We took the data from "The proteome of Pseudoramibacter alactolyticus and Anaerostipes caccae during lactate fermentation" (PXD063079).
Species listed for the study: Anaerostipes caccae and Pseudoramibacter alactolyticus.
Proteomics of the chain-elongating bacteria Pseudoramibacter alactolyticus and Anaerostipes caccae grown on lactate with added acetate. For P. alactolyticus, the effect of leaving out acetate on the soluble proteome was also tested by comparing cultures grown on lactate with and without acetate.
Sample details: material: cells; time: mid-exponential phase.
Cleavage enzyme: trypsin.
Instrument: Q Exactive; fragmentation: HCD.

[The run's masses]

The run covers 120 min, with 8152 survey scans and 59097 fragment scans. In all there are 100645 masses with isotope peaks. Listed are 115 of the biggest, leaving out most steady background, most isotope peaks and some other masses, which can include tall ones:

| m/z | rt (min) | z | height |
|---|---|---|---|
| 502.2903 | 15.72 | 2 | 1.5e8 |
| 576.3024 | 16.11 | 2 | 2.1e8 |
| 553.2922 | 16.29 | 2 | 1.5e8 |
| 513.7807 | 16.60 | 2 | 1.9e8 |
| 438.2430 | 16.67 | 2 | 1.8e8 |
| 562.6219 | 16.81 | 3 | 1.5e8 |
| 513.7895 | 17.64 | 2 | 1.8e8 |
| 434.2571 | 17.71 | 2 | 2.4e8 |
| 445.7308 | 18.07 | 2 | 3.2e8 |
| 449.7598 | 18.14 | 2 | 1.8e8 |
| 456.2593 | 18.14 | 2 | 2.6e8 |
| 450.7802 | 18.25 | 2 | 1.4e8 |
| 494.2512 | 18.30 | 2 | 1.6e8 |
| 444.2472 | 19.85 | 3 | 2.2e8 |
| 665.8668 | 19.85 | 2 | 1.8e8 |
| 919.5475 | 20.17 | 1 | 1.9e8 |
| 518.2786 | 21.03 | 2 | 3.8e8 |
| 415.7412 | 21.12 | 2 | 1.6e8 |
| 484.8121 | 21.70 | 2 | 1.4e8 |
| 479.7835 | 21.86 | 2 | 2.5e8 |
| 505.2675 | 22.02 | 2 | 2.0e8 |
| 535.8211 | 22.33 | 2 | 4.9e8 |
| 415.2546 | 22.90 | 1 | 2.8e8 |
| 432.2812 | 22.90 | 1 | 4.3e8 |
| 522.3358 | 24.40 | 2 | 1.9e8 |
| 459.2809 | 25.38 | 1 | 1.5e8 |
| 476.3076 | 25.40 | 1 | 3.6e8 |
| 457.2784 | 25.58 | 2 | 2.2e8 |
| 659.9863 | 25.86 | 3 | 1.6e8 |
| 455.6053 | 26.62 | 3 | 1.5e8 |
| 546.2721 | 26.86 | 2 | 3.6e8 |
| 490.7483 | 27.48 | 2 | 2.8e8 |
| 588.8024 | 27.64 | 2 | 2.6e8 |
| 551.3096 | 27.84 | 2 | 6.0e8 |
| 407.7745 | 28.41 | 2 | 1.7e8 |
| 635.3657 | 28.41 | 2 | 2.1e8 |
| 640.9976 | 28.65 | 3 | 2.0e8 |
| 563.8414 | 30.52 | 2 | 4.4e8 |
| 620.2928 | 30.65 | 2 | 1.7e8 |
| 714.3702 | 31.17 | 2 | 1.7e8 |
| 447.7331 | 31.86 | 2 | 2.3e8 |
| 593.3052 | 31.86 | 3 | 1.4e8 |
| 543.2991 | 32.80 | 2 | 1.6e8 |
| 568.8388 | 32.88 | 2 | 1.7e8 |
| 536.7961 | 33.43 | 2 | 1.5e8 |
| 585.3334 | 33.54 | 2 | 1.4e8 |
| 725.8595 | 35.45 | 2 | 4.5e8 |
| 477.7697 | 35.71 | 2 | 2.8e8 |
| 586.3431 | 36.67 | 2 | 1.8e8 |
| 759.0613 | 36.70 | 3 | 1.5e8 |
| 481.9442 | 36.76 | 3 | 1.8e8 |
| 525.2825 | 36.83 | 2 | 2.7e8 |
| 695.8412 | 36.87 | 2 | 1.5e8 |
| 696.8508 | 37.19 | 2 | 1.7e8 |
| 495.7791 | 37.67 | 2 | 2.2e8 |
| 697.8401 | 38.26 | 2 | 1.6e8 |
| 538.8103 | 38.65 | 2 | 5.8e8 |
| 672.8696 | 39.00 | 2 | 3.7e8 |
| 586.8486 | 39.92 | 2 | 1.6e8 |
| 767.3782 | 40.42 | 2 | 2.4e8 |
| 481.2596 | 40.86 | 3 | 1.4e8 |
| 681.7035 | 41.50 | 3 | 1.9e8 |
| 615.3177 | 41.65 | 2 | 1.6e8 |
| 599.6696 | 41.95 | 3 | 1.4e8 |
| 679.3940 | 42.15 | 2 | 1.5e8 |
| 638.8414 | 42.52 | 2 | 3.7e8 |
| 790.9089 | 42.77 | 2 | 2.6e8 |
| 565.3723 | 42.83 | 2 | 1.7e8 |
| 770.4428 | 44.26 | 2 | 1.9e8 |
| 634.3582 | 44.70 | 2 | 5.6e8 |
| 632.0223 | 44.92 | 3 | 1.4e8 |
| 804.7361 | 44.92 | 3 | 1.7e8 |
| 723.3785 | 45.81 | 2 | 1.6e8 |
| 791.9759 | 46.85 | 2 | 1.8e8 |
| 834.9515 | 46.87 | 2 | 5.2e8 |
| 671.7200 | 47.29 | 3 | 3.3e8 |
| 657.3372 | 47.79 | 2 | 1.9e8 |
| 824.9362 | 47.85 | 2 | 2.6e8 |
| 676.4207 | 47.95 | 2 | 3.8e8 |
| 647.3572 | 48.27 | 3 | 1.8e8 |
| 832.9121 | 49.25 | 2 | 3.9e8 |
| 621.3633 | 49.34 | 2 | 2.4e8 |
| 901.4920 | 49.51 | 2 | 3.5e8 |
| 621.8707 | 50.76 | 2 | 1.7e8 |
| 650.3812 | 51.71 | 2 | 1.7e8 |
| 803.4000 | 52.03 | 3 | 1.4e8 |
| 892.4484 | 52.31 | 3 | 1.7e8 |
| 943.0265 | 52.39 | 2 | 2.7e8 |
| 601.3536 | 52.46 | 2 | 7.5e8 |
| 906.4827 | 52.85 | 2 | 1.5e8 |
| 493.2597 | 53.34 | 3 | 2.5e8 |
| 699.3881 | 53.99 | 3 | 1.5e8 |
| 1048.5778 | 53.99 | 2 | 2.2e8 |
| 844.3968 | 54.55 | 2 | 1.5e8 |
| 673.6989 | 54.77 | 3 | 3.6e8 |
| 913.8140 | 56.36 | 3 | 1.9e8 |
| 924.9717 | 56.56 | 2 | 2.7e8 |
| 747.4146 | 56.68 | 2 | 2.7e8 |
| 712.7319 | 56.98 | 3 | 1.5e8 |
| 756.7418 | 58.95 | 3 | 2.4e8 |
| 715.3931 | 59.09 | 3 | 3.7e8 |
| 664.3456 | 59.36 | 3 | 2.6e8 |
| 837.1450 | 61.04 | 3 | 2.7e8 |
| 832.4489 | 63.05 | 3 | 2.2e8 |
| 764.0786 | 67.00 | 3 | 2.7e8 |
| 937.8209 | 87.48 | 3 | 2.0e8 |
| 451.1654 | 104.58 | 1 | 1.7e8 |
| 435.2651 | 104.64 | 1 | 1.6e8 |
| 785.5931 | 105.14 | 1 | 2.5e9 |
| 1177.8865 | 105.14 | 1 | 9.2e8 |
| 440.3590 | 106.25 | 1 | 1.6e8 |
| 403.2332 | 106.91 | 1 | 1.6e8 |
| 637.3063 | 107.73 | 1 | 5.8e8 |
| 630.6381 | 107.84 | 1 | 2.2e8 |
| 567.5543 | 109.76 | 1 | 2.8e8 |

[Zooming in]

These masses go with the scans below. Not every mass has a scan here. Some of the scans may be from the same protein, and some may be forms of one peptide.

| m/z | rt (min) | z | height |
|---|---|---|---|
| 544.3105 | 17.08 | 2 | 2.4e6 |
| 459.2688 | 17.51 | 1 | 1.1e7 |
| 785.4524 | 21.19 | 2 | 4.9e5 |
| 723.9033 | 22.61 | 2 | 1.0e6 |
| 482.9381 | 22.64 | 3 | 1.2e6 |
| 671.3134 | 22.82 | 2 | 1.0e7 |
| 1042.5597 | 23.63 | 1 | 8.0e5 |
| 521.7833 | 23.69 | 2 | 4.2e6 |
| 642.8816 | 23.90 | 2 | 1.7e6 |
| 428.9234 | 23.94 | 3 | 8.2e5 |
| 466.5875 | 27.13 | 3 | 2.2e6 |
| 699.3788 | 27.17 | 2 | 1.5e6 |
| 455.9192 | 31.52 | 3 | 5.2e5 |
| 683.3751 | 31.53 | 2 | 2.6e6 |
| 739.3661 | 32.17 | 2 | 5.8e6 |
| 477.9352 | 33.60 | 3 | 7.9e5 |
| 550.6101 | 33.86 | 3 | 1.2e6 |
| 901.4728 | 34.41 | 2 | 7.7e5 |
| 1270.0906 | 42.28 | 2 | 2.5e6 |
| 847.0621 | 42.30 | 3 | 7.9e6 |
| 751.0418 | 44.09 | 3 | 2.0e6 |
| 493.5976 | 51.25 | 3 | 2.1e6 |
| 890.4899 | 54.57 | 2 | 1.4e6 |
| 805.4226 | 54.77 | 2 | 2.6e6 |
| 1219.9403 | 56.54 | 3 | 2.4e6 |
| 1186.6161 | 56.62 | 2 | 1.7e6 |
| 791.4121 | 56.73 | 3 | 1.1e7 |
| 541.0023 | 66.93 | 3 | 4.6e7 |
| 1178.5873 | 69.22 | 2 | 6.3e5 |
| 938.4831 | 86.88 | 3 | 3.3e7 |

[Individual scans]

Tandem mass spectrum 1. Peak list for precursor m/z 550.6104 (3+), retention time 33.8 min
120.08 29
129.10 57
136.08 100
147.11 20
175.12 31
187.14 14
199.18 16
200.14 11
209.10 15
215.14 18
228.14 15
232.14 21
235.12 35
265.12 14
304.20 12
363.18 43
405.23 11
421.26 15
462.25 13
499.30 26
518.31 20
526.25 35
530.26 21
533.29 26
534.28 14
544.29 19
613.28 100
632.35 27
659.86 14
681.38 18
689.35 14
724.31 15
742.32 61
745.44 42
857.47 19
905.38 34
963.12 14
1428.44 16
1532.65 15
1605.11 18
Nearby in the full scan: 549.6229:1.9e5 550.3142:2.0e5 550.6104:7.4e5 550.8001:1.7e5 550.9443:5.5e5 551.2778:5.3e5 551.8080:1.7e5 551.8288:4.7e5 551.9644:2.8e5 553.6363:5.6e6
Fragment ions:
- y1+ +R, 175.12
- y2+ +G, 232.14
- y3+ +M, 363.18
- y4+ +Y, 526.25
- y5+ +S, 613.28
- y6+ +E, 742.32
- y7+ +Y, 905.38
- b2+ +IN, 228.14
- b4+ +PH, 462.25
- b5+ +A, 533.29
- b6+ +V, 632.35
- b7+ +L, 745.44
- y6-H2O+, 724.31
- a2+, 200.14
- int HA, 209.10
- int PH, 235.12
- int PHAV, 405.23
- int HAVL, 421.26
- int PHAVL, 518.31
- int PHAVLY, 681.38
- imm. Y, 136.08
Best hit: INPHAVLYESYMGR [very high]

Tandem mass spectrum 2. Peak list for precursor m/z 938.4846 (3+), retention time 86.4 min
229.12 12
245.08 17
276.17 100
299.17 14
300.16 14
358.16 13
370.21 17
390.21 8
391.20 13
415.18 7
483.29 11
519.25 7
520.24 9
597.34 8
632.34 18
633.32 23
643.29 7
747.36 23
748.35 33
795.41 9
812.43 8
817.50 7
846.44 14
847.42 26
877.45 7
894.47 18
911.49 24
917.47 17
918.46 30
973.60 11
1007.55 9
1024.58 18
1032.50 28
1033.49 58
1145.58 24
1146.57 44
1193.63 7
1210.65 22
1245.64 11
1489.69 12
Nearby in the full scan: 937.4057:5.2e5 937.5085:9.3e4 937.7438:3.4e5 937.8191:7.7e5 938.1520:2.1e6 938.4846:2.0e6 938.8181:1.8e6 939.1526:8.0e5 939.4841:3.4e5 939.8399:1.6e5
Fragment ions: no assignments
Best hit: no peptide assigned

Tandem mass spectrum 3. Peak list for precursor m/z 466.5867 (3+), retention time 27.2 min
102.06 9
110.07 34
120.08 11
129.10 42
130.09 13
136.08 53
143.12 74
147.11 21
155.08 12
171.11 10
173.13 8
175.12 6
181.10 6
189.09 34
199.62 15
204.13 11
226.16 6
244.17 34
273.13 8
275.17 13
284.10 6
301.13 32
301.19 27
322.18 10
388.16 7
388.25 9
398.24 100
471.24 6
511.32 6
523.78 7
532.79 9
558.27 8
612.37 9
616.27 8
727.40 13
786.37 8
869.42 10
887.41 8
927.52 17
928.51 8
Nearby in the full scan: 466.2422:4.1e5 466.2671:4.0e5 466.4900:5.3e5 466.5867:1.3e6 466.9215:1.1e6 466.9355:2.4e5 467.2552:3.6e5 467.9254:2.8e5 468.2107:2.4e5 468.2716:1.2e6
Fragment ions:
- y1+ +K, 147.11
- y2+ +P, 244.17
- y3+ +G, 301.19
- y4+ +P, 398.24
- y4++, 199.62
- y5+ +L, 511.32
- y6+ +T, 612.37
- y7+ +D, 727.40
- y9+ +SI, 927.52
- y10++ +H, 532.79
- b2+ +GL, 171.11
- b4+ +YH, 471.24
- b5+ +S, 558.27
- b7+ +ID, 786.37
- y1-H2O+, 129.10
- y1-NH3+, 130.09
- y2-H2O+, 226.16
- y10-H2O++, 523.78
- b8-H2O+, 869.42
- a2+, 143.12
- int PG, 155.08
- int YH-CO, 273.13
- int YH, 301.13
- int YHS, 388.16
- imm. H, 110.07
- imm. Y, 136.08
Best hit: GLYHSIDTLPGPK [very high]

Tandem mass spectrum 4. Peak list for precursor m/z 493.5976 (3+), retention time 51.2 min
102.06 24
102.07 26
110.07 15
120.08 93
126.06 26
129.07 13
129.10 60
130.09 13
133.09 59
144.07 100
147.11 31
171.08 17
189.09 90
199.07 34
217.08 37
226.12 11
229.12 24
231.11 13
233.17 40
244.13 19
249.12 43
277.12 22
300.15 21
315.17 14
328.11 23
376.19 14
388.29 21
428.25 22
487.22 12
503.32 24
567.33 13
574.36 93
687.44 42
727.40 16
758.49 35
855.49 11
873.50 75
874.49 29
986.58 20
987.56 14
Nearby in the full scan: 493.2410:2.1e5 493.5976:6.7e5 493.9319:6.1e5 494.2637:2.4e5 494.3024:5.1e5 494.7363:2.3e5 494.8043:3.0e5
Fragment ions:
- y1+ +K, 147.11
- y3+ +KI, 388.29
- y4+ +D, 503.32
- y5+ +A, 574.36
- y6+ +L, 687.44
- y7+ +A, 758.49
- y8+ +D, 873.50
- y9+ +L, 986.58
- y10++ +F, 567.33
- b2+ +DT, 217.08
- y1-H2O+, 129.10
- y1-NH3+, 130.09
- y8-H2O+, 855.49
- y8-H2O++, 428.25
- b2-H2O+, 199.07
- b3-H2O+, 328.11
- a2+, 189.09
- int LD, 229.12
- int DK, 244.13
- int EF-CO, 249.12
- int EF, 277.12
- int LDA, 300.15
- int ADK, 315.17
- int FLD, 376.19
- imm. E, 102.06
- imm. F, 120.08
Best hit: DTEFLDALADKIK [very high]

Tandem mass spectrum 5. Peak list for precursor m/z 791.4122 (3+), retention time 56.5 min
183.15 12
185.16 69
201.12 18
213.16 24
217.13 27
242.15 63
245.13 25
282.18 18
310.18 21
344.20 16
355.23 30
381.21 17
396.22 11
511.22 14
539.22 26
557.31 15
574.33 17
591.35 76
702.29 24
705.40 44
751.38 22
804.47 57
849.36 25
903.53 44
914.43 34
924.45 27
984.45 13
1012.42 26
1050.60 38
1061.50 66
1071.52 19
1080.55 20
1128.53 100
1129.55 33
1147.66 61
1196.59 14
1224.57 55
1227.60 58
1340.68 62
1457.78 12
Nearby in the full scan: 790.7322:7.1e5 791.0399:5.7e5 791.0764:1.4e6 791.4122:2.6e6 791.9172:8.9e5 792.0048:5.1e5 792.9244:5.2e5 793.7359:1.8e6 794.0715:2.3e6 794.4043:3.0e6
Fragment ions:
- y2+ +YK, 310.18
- y3+ +A, 381.21
- y5+ +PL, 591.35
- y6+ +N, 705.40
- y7+ +V, 804.47
- y8+ +V, 903.53
- y9+ +F, 1050.60
- y10+ +P, 1147.66
- y10++, 574.33
- y12+ +FY, 1457.78
- y19++, 1129.55
- b2+ +IV, 213.16
- b7+, 751.38
- b8+ +Y, 914.43
- b9+ +F, 1061.50
- b10+ +Y, 1224.57
- y18-NH3++, 1071.52
- b3-H2O+, 282.18
- b4-H2O+, 396.22
- a2+, 185.16
- int PF-CO, 217.13
- int PF, 245.13
- int PFV, 344.20
- int PFVVN, 557.31
Best hit: IVSNEAHYFYPFVVNPLAYK at M+1 [very high]

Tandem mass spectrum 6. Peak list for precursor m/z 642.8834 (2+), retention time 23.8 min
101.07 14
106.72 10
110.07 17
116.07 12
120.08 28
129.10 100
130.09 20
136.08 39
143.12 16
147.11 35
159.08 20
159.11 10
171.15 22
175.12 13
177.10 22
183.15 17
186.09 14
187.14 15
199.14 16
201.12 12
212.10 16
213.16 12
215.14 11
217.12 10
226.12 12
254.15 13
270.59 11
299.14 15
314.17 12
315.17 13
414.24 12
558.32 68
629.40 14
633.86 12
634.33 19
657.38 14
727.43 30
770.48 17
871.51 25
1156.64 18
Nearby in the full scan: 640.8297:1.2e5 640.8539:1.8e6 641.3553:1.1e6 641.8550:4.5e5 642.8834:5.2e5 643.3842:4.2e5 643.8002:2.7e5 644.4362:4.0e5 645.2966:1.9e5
Fragment ions:
- y1+ +K, 147.11
- y5+, 558.32
- y6+ +V, 657.38
- y7+ +L, 770.48
- y8+ +T, 871.51
- y11+ +GEV, 1156.64
- b3+ +KGE, 315.17
- b4+ +V, 414.24
- b7+ +TLV, 727.43
- y1-H2O+, 129.10
- y1-NH3+, 130.09
- parent-H2O++, 633.86
- int PNS, 299.14
Best hit: KGEVTLVPNSLK [very high]

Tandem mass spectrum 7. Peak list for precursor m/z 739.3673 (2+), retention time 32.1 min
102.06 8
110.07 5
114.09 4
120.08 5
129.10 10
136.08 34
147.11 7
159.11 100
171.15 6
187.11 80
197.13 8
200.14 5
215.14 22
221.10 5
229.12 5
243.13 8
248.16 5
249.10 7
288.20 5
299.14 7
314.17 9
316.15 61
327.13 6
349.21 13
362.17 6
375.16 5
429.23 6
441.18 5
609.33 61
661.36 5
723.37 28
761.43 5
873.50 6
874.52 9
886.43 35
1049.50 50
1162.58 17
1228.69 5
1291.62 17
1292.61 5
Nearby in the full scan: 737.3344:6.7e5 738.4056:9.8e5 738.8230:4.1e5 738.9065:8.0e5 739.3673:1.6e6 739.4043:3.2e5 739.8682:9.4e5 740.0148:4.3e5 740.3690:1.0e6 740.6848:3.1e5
Fragment ions:
- y1+ +K, 147.11
- y2+ +T, 248.16
- y3+ +T, 349.21
- y5+ +PY, 609.33
- y6+ +N, 723.37
- y7+ +Y, 886.43
- y8+ +Y, 1049.50
- y9+ +I, 1162.58
- y10+ +E, 1291.62
- b2+ +SV, 187.11
- b3+ +E, 316.15
- b4+ +I, 429.23
- y1-H2O+, 129.10
- a2+, 159.11
- int EI-CO, 215.14
- int VE, 229.12
- int EI, 243.13
- int YY-CO, 299.14
- int YY, 327.13
- int PYT, 362.17
- int YNP, 375.16
- int YYN, 441.18
- imm. E, 102.06
- imm. Y, 136.08
Best hit: SVEIYYNPYTTK [very high]

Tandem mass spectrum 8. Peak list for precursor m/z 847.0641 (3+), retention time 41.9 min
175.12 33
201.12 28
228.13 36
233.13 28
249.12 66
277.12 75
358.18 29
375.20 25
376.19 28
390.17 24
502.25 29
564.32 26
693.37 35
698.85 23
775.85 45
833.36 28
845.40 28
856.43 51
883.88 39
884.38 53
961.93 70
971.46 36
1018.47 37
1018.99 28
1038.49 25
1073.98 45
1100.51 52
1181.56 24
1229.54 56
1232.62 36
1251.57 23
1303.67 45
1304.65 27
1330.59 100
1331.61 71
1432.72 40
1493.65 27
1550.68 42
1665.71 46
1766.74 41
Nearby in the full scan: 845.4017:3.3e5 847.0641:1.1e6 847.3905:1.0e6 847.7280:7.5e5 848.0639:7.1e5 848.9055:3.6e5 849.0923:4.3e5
Fragment ions:
- y1+ +R, 175.12
- y4+ +NFK, 564.32
- y5+ +E, 693.37
- y6+ +Y, 856.43
- y7+ +D, 971.46
- y8+ +E, 1100.51
- y9+ +E, 1229.54
- y10+ +T, 1330.59
- y11+ +Y, 1493.65
- y12+ +G, 1550.68
- y12++, 775.85
- y13+ +D, 1665.71
- y13++, 833.36
- y14+ +T, 1766.74
- y14++, 883.88
- y16++ +GV, 961.93
- y17++ +L, 1018.47
- b2+ +EF, 277.12
- b3+ +V, 376.19
- y18-NH3++, 1073.98
- b3-H2O+, 358.18
- a2+, 249.12
- int VT, 201.12
- int VQ, 228.13
- int FVQ, 375.20
- y14++ iso1, 884.38
Best hit: EFVQLGVTDGYTEEDYENFKR [very high]

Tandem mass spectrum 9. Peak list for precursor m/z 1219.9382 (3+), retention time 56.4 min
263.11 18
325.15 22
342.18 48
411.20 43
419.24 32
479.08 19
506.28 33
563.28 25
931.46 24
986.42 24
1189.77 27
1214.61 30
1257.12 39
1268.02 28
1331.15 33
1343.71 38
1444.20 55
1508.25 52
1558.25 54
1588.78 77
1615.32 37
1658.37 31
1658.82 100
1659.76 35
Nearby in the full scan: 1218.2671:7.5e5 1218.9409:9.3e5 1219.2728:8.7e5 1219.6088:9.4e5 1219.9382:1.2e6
Fragment ions:
- y3+ +PFR, 419.24
- y4+ +S, 506.28
- y11+, 1343.71
- y14+ +GTS, 1588.78
- y22++, 1257.12
- y25++ +VQF, 1444.20
- y27++ +GA, 1508.25
- y29++ +IT, 1615.32
- y30++ +S, 1658.82
- b3+ +NNI, 342.18
- b3-NH3+, 325.15
- b4-H2O+, 411.20
- int FN[Deamidated], 263.11
Best hit: NNISITGAVQFGQGFN[Deamidated]KYEGTSPEEQQILSPFR [moderate]; alternatively NNISITGAVQFGQ[Deamidated]GFNKYEGTSPEEQQILSPFR [very low]

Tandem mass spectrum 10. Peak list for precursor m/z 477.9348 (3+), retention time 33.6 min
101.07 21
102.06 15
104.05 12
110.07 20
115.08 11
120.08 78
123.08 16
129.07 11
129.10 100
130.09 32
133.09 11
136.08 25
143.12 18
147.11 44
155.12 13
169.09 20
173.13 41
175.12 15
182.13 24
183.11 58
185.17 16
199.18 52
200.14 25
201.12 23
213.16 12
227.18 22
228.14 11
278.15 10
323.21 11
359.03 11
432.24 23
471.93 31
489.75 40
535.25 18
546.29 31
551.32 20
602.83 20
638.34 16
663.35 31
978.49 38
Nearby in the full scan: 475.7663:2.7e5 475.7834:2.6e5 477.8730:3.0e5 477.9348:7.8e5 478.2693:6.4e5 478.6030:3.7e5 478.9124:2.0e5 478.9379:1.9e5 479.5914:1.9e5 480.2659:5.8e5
Fragment ions:
- y1+ +K, 147.11
- y2+ +M, 278.15
- y4+ +EQ, 535.25
- y5+ +K, 663.35
- y7++ +SI, 432.24
- y8+ +D, 978.49
- y8++, 489.75
- y9++ +I, 546.29
- y10++ +L, 602.83
- b2+ +QV, 228.14
- y1-H2O+, 129.10
- y1-NH3+, 130.09
- b3-H2O+, 323.21
- b5-H2O+, 551.32
- b6-H2O+, 638.34
- a1+, 101.07
- a2+, 200.14
- parent-H2O+++, 471.93
- int SI-CO, 173.13
- int SI-H2O, 183.11
- int VL-CO, 185.17
- int LI-CO, 199.18
- int SI, 201.12
- int VL, 213.16
- int LI, 227.18
- imm. E, 102.06
- imm. M, 104.05
Best hit: QVLIDSIKEQMK [very high]

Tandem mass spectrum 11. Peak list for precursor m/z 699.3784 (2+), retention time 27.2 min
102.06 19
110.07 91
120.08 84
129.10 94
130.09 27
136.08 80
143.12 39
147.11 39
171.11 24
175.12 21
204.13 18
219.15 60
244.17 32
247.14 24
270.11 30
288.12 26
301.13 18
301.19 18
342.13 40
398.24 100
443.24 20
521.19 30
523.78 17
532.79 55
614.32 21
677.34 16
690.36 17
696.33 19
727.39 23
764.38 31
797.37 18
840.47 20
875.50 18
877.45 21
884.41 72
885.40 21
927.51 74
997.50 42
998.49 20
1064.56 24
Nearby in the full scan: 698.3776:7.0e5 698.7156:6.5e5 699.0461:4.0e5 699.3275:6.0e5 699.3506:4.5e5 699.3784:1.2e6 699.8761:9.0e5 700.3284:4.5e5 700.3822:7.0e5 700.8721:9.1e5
The same neutral mass as scan 3, in a different charge state and at about the same time. Shared peaks include scan 3's b2+, y1+, y2+, y3+, y4+, y7+, y9+ and y10++.
Fragment ions:
- y1+ +K, 147.11
- y2+ +P, 244.17
- y3+ +G, 301.19
- y4+ +P, 398.24
- y7+ +DTL, 727.39
- y9+ +SI, 927.51
- y10++ +H, 532.79
- y11++ +Y, 614.32
- b2+ +GL, 171.11
- y1-H2O+, 129.10
- y1-NH3+, 130.09
- y10-H2O++, 523.78
- a2+, 143.12
- int YH, 301.13
- imm. H, 110.07
- imm. Y, 136.08
Best hit: GLYHSIDTLPGPK [very high]
Likely co-fragmented peptide: GTELLSTYEAGTR (2+, m/z 699.35): y1+ 175.12, b3+ 288.12, y6+ 696.33, y7+ 797.37, y8+ 884.41, y9+ 997.50

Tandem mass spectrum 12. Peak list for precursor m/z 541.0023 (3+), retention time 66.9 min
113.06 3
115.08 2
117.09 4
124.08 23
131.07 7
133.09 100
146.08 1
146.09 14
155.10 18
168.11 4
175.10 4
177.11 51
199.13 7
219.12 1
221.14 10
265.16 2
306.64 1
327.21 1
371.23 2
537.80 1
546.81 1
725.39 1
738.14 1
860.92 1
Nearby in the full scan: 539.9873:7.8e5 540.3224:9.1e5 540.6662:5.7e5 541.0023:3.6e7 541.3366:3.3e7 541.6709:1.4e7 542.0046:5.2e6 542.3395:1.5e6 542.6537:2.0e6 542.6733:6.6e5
Fragment ions: no assignments
Best hit: no peptide assigned

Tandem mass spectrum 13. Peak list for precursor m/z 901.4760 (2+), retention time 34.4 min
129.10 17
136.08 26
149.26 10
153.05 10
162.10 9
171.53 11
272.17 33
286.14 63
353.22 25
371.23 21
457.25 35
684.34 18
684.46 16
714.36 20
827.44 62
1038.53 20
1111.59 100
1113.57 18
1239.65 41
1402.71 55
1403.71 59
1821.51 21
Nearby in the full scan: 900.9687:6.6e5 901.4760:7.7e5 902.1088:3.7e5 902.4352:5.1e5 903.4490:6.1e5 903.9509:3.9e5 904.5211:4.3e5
Fragment ions:
- y2+ +PR, 272.17
- y4+ +GQ, 457.25
- y6+ +QE, 714.36
- y7+ +I, 827.44
- y10+ +GNI, 1111.59
- y11+ +Q, 1239.65
- y12+ +Y, 1402.71
- b3+ +LDG, 286.14
- imm. Y, 136.08
- y12+ iso1, 1403.71
Best hit: LDGIYQGNIIQEGQPR at M+1 [high]

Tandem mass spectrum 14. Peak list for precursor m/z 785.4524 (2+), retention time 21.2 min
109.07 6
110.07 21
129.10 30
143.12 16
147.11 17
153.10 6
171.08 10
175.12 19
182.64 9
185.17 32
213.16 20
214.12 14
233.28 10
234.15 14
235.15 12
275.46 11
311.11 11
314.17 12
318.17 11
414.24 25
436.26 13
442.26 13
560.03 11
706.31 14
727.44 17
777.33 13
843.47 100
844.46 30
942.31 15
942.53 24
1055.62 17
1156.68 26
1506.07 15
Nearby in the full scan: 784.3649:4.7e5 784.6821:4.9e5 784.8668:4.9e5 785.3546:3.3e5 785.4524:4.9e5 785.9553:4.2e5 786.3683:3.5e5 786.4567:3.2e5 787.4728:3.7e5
Relative to scan 6, the neutral mass is about 285.14 Da heavier. Shared peaks include scan 6's b4+ and b7+. Moved by the same mass: that scan's y5+ to 843.47 (y7+ here), y6+ to 942.53 (y8+ here), y7+ to 1055.62 (y9+ here), y8+ to 1156.68 (y10+ here).
Fragment ions:
- y1+ +R, 175.12
- y7+, 843.47
- y8+ +V, 942.53
- y9+ +L, 1055.62
- y10+ +T, 1156.68
- b4+, 414.24
- b7+ +TLV, 727.44
Best hit: KGEVTLVPNSLKER [high]

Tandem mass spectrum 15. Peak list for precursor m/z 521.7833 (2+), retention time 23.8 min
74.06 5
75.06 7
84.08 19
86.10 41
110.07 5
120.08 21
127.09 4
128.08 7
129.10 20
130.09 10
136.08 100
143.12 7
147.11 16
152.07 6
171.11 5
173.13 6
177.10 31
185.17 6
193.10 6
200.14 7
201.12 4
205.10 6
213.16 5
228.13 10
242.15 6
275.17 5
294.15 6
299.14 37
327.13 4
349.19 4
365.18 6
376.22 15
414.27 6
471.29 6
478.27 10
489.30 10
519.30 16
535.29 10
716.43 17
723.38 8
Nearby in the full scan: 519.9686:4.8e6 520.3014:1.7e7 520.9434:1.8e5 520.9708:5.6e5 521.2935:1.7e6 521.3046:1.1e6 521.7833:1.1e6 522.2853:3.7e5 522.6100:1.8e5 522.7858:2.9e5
Fragment ions:
- y1+ +K, 147.11
- y2+ +Q, 275.17
- y3+ +T, 376.22
- y4+ +I, 489.30
- y6+ +NI, 716.43
- b2+ +YY, 327.13
- y1-H2O+, 129.10
- y1-NH3+, 130.09
- y4-H2O+, 471.29
- a2+, 299.14
- int NI-CO, 200.14
- int NI, 228.13
- imm. T, 74.06
- imm. K-NH3, 84.08
- imm. L/I, 86.10
- imm. Y, 136.08
Best hit: YYNIITQK [very high]

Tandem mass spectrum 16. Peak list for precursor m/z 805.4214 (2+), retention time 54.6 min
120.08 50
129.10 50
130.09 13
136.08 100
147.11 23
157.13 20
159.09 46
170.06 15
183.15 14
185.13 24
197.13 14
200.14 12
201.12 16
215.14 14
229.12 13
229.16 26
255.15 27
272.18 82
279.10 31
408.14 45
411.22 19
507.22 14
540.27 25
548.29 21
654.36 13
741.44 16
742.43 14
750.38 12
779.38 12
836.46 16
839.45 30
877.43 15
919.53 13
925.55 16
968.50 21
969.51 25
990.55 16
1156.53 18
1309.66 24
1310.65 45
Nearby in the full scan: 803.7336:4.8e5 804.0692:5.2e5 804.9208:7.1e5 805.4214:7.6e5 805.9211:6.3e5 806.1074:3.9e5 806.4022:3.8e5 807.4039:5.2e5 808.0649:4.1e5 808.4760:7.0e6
Fragment ions:
- y1+ +K, 147.11
- y3+ +TY, 411.22
- y4+ +E, 540.27
- y7+ +SVI, 839.45
- y8+ +E, 968.50
- y11+ +NNL, 1309.66
- y1-H2O+, 129.10
- y1-NH3+, 130.09
- a2+, 272.18
- imm. Y, 136.08
- imm. W, 159.09
- y8+ iso1, 969.51
- y11+ iso1, 1310.65
Best hit: WINNLESVIETYK at M+1 [high]

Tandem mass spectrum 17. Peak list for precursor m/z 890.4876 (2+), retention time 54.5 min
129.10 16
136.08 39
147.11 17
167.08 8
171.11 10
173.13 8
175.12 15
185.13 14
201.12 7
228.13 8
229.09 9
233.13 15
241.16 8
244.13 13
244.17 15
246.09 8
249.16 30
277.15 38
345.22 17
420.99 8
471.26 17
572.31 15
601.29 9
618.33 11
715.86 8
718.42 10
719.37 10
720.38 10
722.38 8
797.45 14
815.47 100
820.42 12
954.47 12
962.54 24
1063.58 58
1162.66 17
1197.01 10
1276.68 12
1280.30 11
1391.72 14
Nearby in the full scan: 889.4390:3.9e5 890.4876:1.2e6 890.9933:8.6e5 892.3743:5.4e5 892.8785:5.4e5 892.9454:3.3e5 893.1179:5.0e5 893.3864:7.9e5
Fragment ions:
- y1+ +K, 147.11
- y2+ +P, 244.17
- y3+ +T, 345.22
- y6+ +PLY, 718.42
- y7+ +P, 815.47
- y8+ +F, 962.54
- y9+ +T, 1063.58
- y10+ +V, 1162.66
- y11+ +N, 1276.68
- b2+ +YL, 277.15
- b5+ +INN, 618.33
- y1-H2O+, 129.10
- y7-H2O+, 797.45
- b5-NH3+, 601.29
- a2+, 249.16
- int VT-CO, 173.13
- int VT, 201.12
- int IN, 228.13
- int NN, 229.09
- int PPLY, 471.26
- int PPLYT, 572.31
- imm. Y, 136.08
Best hit: YLINNVTFPPLYTPK [very high]

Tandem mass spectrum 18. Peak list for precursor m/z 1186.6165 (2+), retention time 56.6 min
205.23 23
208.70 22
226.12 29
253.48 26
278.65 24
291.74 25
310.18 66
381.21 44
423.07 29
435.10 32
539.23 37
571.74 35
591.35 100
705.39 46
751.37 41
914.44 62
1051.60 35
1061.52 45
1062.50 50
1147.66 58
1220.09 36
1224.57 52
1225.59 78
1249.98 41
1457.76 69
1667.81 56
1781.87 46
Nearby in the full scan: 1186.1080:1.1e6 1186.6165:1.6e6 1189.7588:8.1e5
Fragment ions:
- y2+ +YK, 310.18
- y3+ +A, 381.21
- y5+ +PL, 591.35
- y6+ +N, 705.39
- y10+, 1147.66
- y12+ +FY, 1457.76
- b7+, 751.37
- b8+ +Y, 914.44
- b9+ +F, 1061.52
- b10+ +Y, 1224.57
Best hit: IVSNEAHYFYPFVVNPLAYK at M+1 [high]

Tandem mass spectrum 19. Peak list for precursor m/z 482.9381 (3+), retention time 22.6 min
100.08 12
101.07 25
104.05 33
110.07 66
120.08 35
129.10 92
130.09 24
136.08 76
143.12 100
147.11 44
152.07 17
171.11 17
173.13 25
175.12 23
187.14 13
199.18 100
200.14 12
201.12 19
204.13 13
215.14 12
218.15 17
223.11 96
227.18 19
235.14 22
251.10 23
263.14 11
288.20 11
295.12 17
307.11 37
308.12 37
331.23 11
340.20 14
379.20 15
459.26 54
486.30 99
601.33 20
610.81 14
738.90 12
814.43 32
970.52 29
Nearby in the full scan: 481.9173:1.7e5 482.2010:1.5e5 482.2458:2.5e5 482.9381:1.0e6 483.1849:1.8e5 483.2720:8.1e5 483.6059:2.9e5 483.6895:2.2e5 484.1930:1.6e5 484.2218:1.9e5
Fragment ions:
- y1+ +K, 147.11
- y4+ +PNK, 486.30
- y5+ +D, 601.33
- y7+ +NV, 814.43
- y9+ +GV, 970.52
- y11++ +SY, 610.81
- b2+ +LI, 227.18
- y1-H2O+, 129.10
- y1-NH3+, 130.09
- y4-NH3++, 235.14
- b4-H2O+, 459.26
- a2+, 199.18
- int SYG, 308.12
- int PNK, 340.20
- imm. Y, 136.08
Best hit: LISYGVNVDPNKK [very high]

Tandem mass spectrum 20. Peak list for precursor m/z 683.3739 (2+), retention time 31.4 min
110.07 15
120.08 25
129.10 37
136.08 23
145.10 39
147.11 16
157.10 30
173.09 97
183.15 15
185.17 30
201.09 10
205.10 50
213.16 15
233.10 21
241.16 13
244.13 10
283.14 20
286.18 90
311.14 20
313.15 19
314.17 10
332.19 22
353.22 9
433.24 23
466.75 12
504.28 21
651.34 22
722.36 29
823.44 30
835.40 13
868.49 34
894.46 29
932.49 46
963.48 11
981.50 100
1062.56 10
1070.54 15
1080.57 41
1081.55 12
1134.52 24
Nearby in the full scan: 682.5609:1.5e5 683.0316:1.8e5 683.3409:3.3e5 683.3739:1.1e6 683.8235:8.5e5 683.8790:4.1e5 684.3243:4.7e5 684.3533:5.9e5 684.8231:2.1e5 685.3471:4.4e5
Fragment ions:
- y1+ +K, 147.11
- y3+ +NA, 332.19
- y4+ +T, 433.24
- y5+ +A, 504.28
- y6+ +F, 651.34
- y8+ +TA, 823.44
- y10+ +SA, 981.50
- y11+ +V, 1080.57
- b2+ +TA, 173.09
- b3+ +L, 286.18
- y1-H2O+, 129.10
- y10-H2O+, 963.48
- y11-H2O+, 1062.56
- a2+, 145.10
- int LV-CO, 185.17
- int LV, 213.16
- int ATA, 244.13
- imm. F, 120.08
Best hit: TALVSATAFATNAK [very high]

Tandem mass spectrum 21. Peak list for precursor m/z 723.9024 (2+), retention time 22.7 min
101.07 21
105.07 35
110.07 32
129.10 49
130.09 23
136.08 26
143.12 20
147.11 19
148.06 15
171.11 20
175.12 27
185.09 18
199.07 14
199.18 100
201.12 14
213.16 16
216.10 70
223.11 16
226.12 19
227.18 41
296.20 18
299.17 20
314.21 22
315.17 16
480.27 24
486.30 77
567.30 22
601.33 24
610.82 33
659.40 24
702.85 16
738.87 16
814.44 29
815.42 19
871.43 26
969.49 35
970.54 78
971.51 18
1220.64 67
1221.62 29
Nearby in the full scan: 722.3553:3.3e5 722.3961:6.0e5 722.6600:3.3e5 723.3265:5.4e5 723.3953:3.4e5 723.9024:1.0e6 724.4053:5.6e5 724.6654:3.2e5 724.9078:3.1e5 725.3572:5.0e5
The same neutral mass as scan 19, at another charge and at about the same time. Shared peaks include scan 19's b2+, y1+, y4+, y5+, y7+, y9+ and y11++.
Fragment ions:
- y1+ +K, 147.11
- y4+ +PNK, 486.30
- y5+ +D, 601.33
- y7+ +NV, 814.44
- y9+ +GV, 970.54
- y10++ +Y, 567.30
- y11+ +S, 1220.64
- y11++, 610.82
- b2+ +LI, 227.18
- b3+ +S, 314.21
- y1-H2O+, 129.10
- y1-NH3+, 130.09
- b3-H2O+, 296.20
- a2+, 199.18
- int IS, 201.12
- imm. Y, 136.08
Best hit: LISYGVNVDPNKK [very high]

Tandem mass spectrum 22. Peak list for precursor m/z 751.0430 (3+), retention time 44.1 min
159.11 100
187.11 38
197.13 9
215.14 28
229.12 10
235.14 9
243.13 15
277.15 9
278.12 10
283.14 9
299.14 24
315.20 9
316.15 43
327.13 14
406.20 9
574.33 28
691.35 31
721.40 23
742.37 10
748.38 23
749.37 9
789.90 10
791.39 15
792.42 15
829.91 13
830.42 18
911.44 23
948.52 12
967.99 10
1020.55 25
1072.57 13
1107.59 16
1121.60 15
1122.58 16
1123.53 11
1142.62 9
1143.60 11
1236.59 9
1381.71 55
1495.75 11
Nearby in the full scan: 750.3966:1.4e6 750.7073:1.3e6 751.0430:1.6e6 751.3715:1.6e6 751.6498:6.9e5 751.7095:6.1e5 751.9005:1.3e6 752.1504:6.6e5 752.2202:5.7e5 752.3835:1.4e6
Fragment ions:
- y6+, 791.39
- y8+ +TK, 1020.55
- y9+ +T, 1121.60
- y11+ +PY, 1381.71
- y11++, 691.35
- y12+ +N, 1495.75
- y12++, 748.38
- y13++ +Y, 829.91
- y14++ +Y, 911.44
- y15++ +I, 967.99
- b2+ +SV, 187.11
- b3+ +E, 316.15
- a2+, 159.11
- int EI-CO, 215.14
- int VE, 229.12
- int EI, 243.13
- int IY, 277.15
- int YN, 278.12
- int YY-CO, 299.14
- int YY, 327.13
- int EIY, 406.20
- y13++ iso1, 830.42
Best hit: SVEIYYNPYTTKLEC[Carbamidomethyl]EIK at M+1 [very high]

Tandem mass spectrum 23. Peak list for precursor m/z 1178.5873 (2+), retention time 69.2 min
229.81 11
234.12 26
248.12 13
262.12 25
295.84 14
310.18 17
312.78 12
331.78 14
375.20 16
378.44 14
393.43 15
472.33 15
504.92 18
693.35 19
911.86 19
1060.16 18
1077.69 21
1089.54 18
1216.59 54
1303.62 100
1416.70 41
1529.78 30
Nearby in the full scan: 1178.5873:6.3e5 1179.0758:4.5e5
Fragment ions:
- y2+ +YK, 310.18
- y10+, 1216.59
- y11+ +S, 1303.62
- y12+ +I, 1416.70
- y13+ +L, 1529.78
- b2+ +NF, 262.12
- b3+ +L, 375.20
- a2+, 234.12
Best hit: NFLSSDYLISPSEFMTTIYK [high]

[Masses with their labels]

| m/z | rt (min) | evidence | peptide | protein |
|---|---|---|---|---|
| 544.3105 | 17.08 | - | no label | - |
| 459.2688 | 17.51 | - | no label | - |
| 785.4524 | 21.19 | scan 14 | KGEVTLVPNSLKER | CRISPR-associated protein, CT1132 family (B0M917) |
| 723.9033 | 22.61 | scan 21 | LISYGVNVDPNKK | CDP-glycerol:poly(Glycerophosphate) glycerophosphotransferase (B0M989) |
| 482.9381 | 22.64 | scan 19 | LISYGVNVDPNKK | CDP-glycerol:poly(Glycerophosphate) glycerophosphotransferase (B0M989) |
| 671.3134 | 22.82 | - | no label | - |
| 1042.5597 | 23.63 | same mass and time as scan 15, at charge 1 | YYNIITQK | CRISPR-associated protein, CT1132 family (B0M917) |
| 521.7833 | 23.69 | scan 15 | YYNIITQK | CRISPR-associated protein, CT1132 family (B0M917) |
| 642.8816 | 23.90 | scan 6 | KGEVTLVPNSLK | CRISPR-associated protein, CT1132 family (B0M917) |
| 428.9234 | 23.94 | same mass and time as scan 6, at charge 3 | KGEVTLVPNSLK | CRISPR-associated protein, CT1132 family (B0M917) |
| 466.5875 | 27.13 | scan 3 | GLYHSIDTLPGPK | CDP-glycerol:poly(Glycerophosphate) glycerophosphotransferase (B0M989) |
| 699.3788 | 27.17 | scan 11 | GLYHSIDTLPGPK | CDP-glycerol:poly(Glycerophosphate) glycerophosphotransferase (B0M989) |
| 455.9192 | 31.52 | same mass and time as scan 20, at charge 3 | TALVSATAFATNAK | CRISPR-associated protein, CT1132 family (B0M917) |
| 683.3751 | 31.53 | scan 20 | TALVSATAFATNAK | CRISPR-associated protein, CT1132 family (B0M917) |
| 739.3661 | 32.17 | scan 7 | SVEIYYNPYTTK | CRISPR-associated protein, CT1132 family (B0M917) |
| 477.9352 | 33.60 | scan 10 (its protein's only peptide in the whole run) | QVLIDSIKEQMK | ftsY (rests on one peptide) |
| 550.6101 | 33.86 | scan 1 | INPHAVLYESYMGR | CDP-glycerol:poly(Glycerophosphate) glycerophosphotransferase (B0M989) |
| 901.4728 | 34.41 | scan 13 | LDGIYQGNIIQEGQPR at M+1 | CDP-glycerol:poly(Glycerophosphate) glycerophosphotransferase (B0M989) |
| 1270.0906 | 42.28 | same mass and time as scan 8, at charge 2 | EFVQLGVTDGYTEEDYENFKR | CRISPR-associated protein, CT1132 family (B0M917) |
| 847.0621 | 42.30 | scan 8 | EFVQLGVTDGYTEEDYENFKR | CRISPR-associated protein, CT1132 family (B0M917) |
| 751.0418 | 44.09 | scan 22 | SVEIYYNPYTTKLEC[Carbamidomethyl]EIK at M+1 | CRISPR-associated protein, CT1132 family (B0M917) |
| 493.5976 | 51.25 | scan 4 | DTEFLDALADKIK | CRISPR-associated protein, CT1132 family (B0M917) |
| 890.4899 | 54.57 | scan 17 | YLINNVTFPPLYTPK | CDP-glycerol:poly(Glycerophosphate) glycerophosphotransferase (B0M989) |
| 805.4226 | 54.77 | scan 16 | WINNLESVIETYK at M+1 | CDP-glycerol:poly(Glycerophosphate) glycerophosphotransferase (B0M989) |
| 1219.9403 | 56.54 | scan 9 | NNISITGAVQFGQGFN[Deamidated]KYEGTSPEEQQILSPFR (site uncertain) | CRISPR-associated protein, CT1132 family (B0M917) |
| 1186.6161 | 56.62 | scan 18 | IVSNEAHYFYPFVVNPLAYK at M+1 | CRISPR-associated protein, CT1132 family (B0M917) |
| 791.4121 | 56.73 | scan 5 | IVSNEAHYFYPFVVNPLAYK at M+1 | CRISPR-associated protein, CT1132 family (B0M917) |
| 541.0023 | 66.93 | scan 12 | probably an ethoxylated polymer, one of a series 44.026 Da apart in neutral mass | - |
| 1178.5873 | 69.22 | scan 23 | NFLSSDYLISPSEFMTTIYK | CDP-glycerol:poly(Glycerophosphate) glycerophosphotransferase (B0M989) |
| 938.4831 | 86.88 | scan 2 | no label | - |

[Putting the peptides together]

- Scans 1, 3, 11, 13, 16, 17, 19, 21 and 23: 7 peptides of CDP-glycerol:poly(Glycerophosphate) glycerophosphotransferase (ANACAC_00191, B0M989, Anaerostipes caccae). These scans cover residues 46-59, 125-139, 173-192, 197-212, 228-240, 353-365 and 375-387 of its 847 residues.
- Scans 4, 5, 6, 7, 8, 9, 14, 15, 18, 20 and 22: 10 peptides of CRISPR-associated protein, CT1132 family (ANACAC_00044, B0M917, Anaerostipes caccae). These scans cover residues 69-82, 123-155, 175-229, 270-300 and 304-311 of its 313 residues.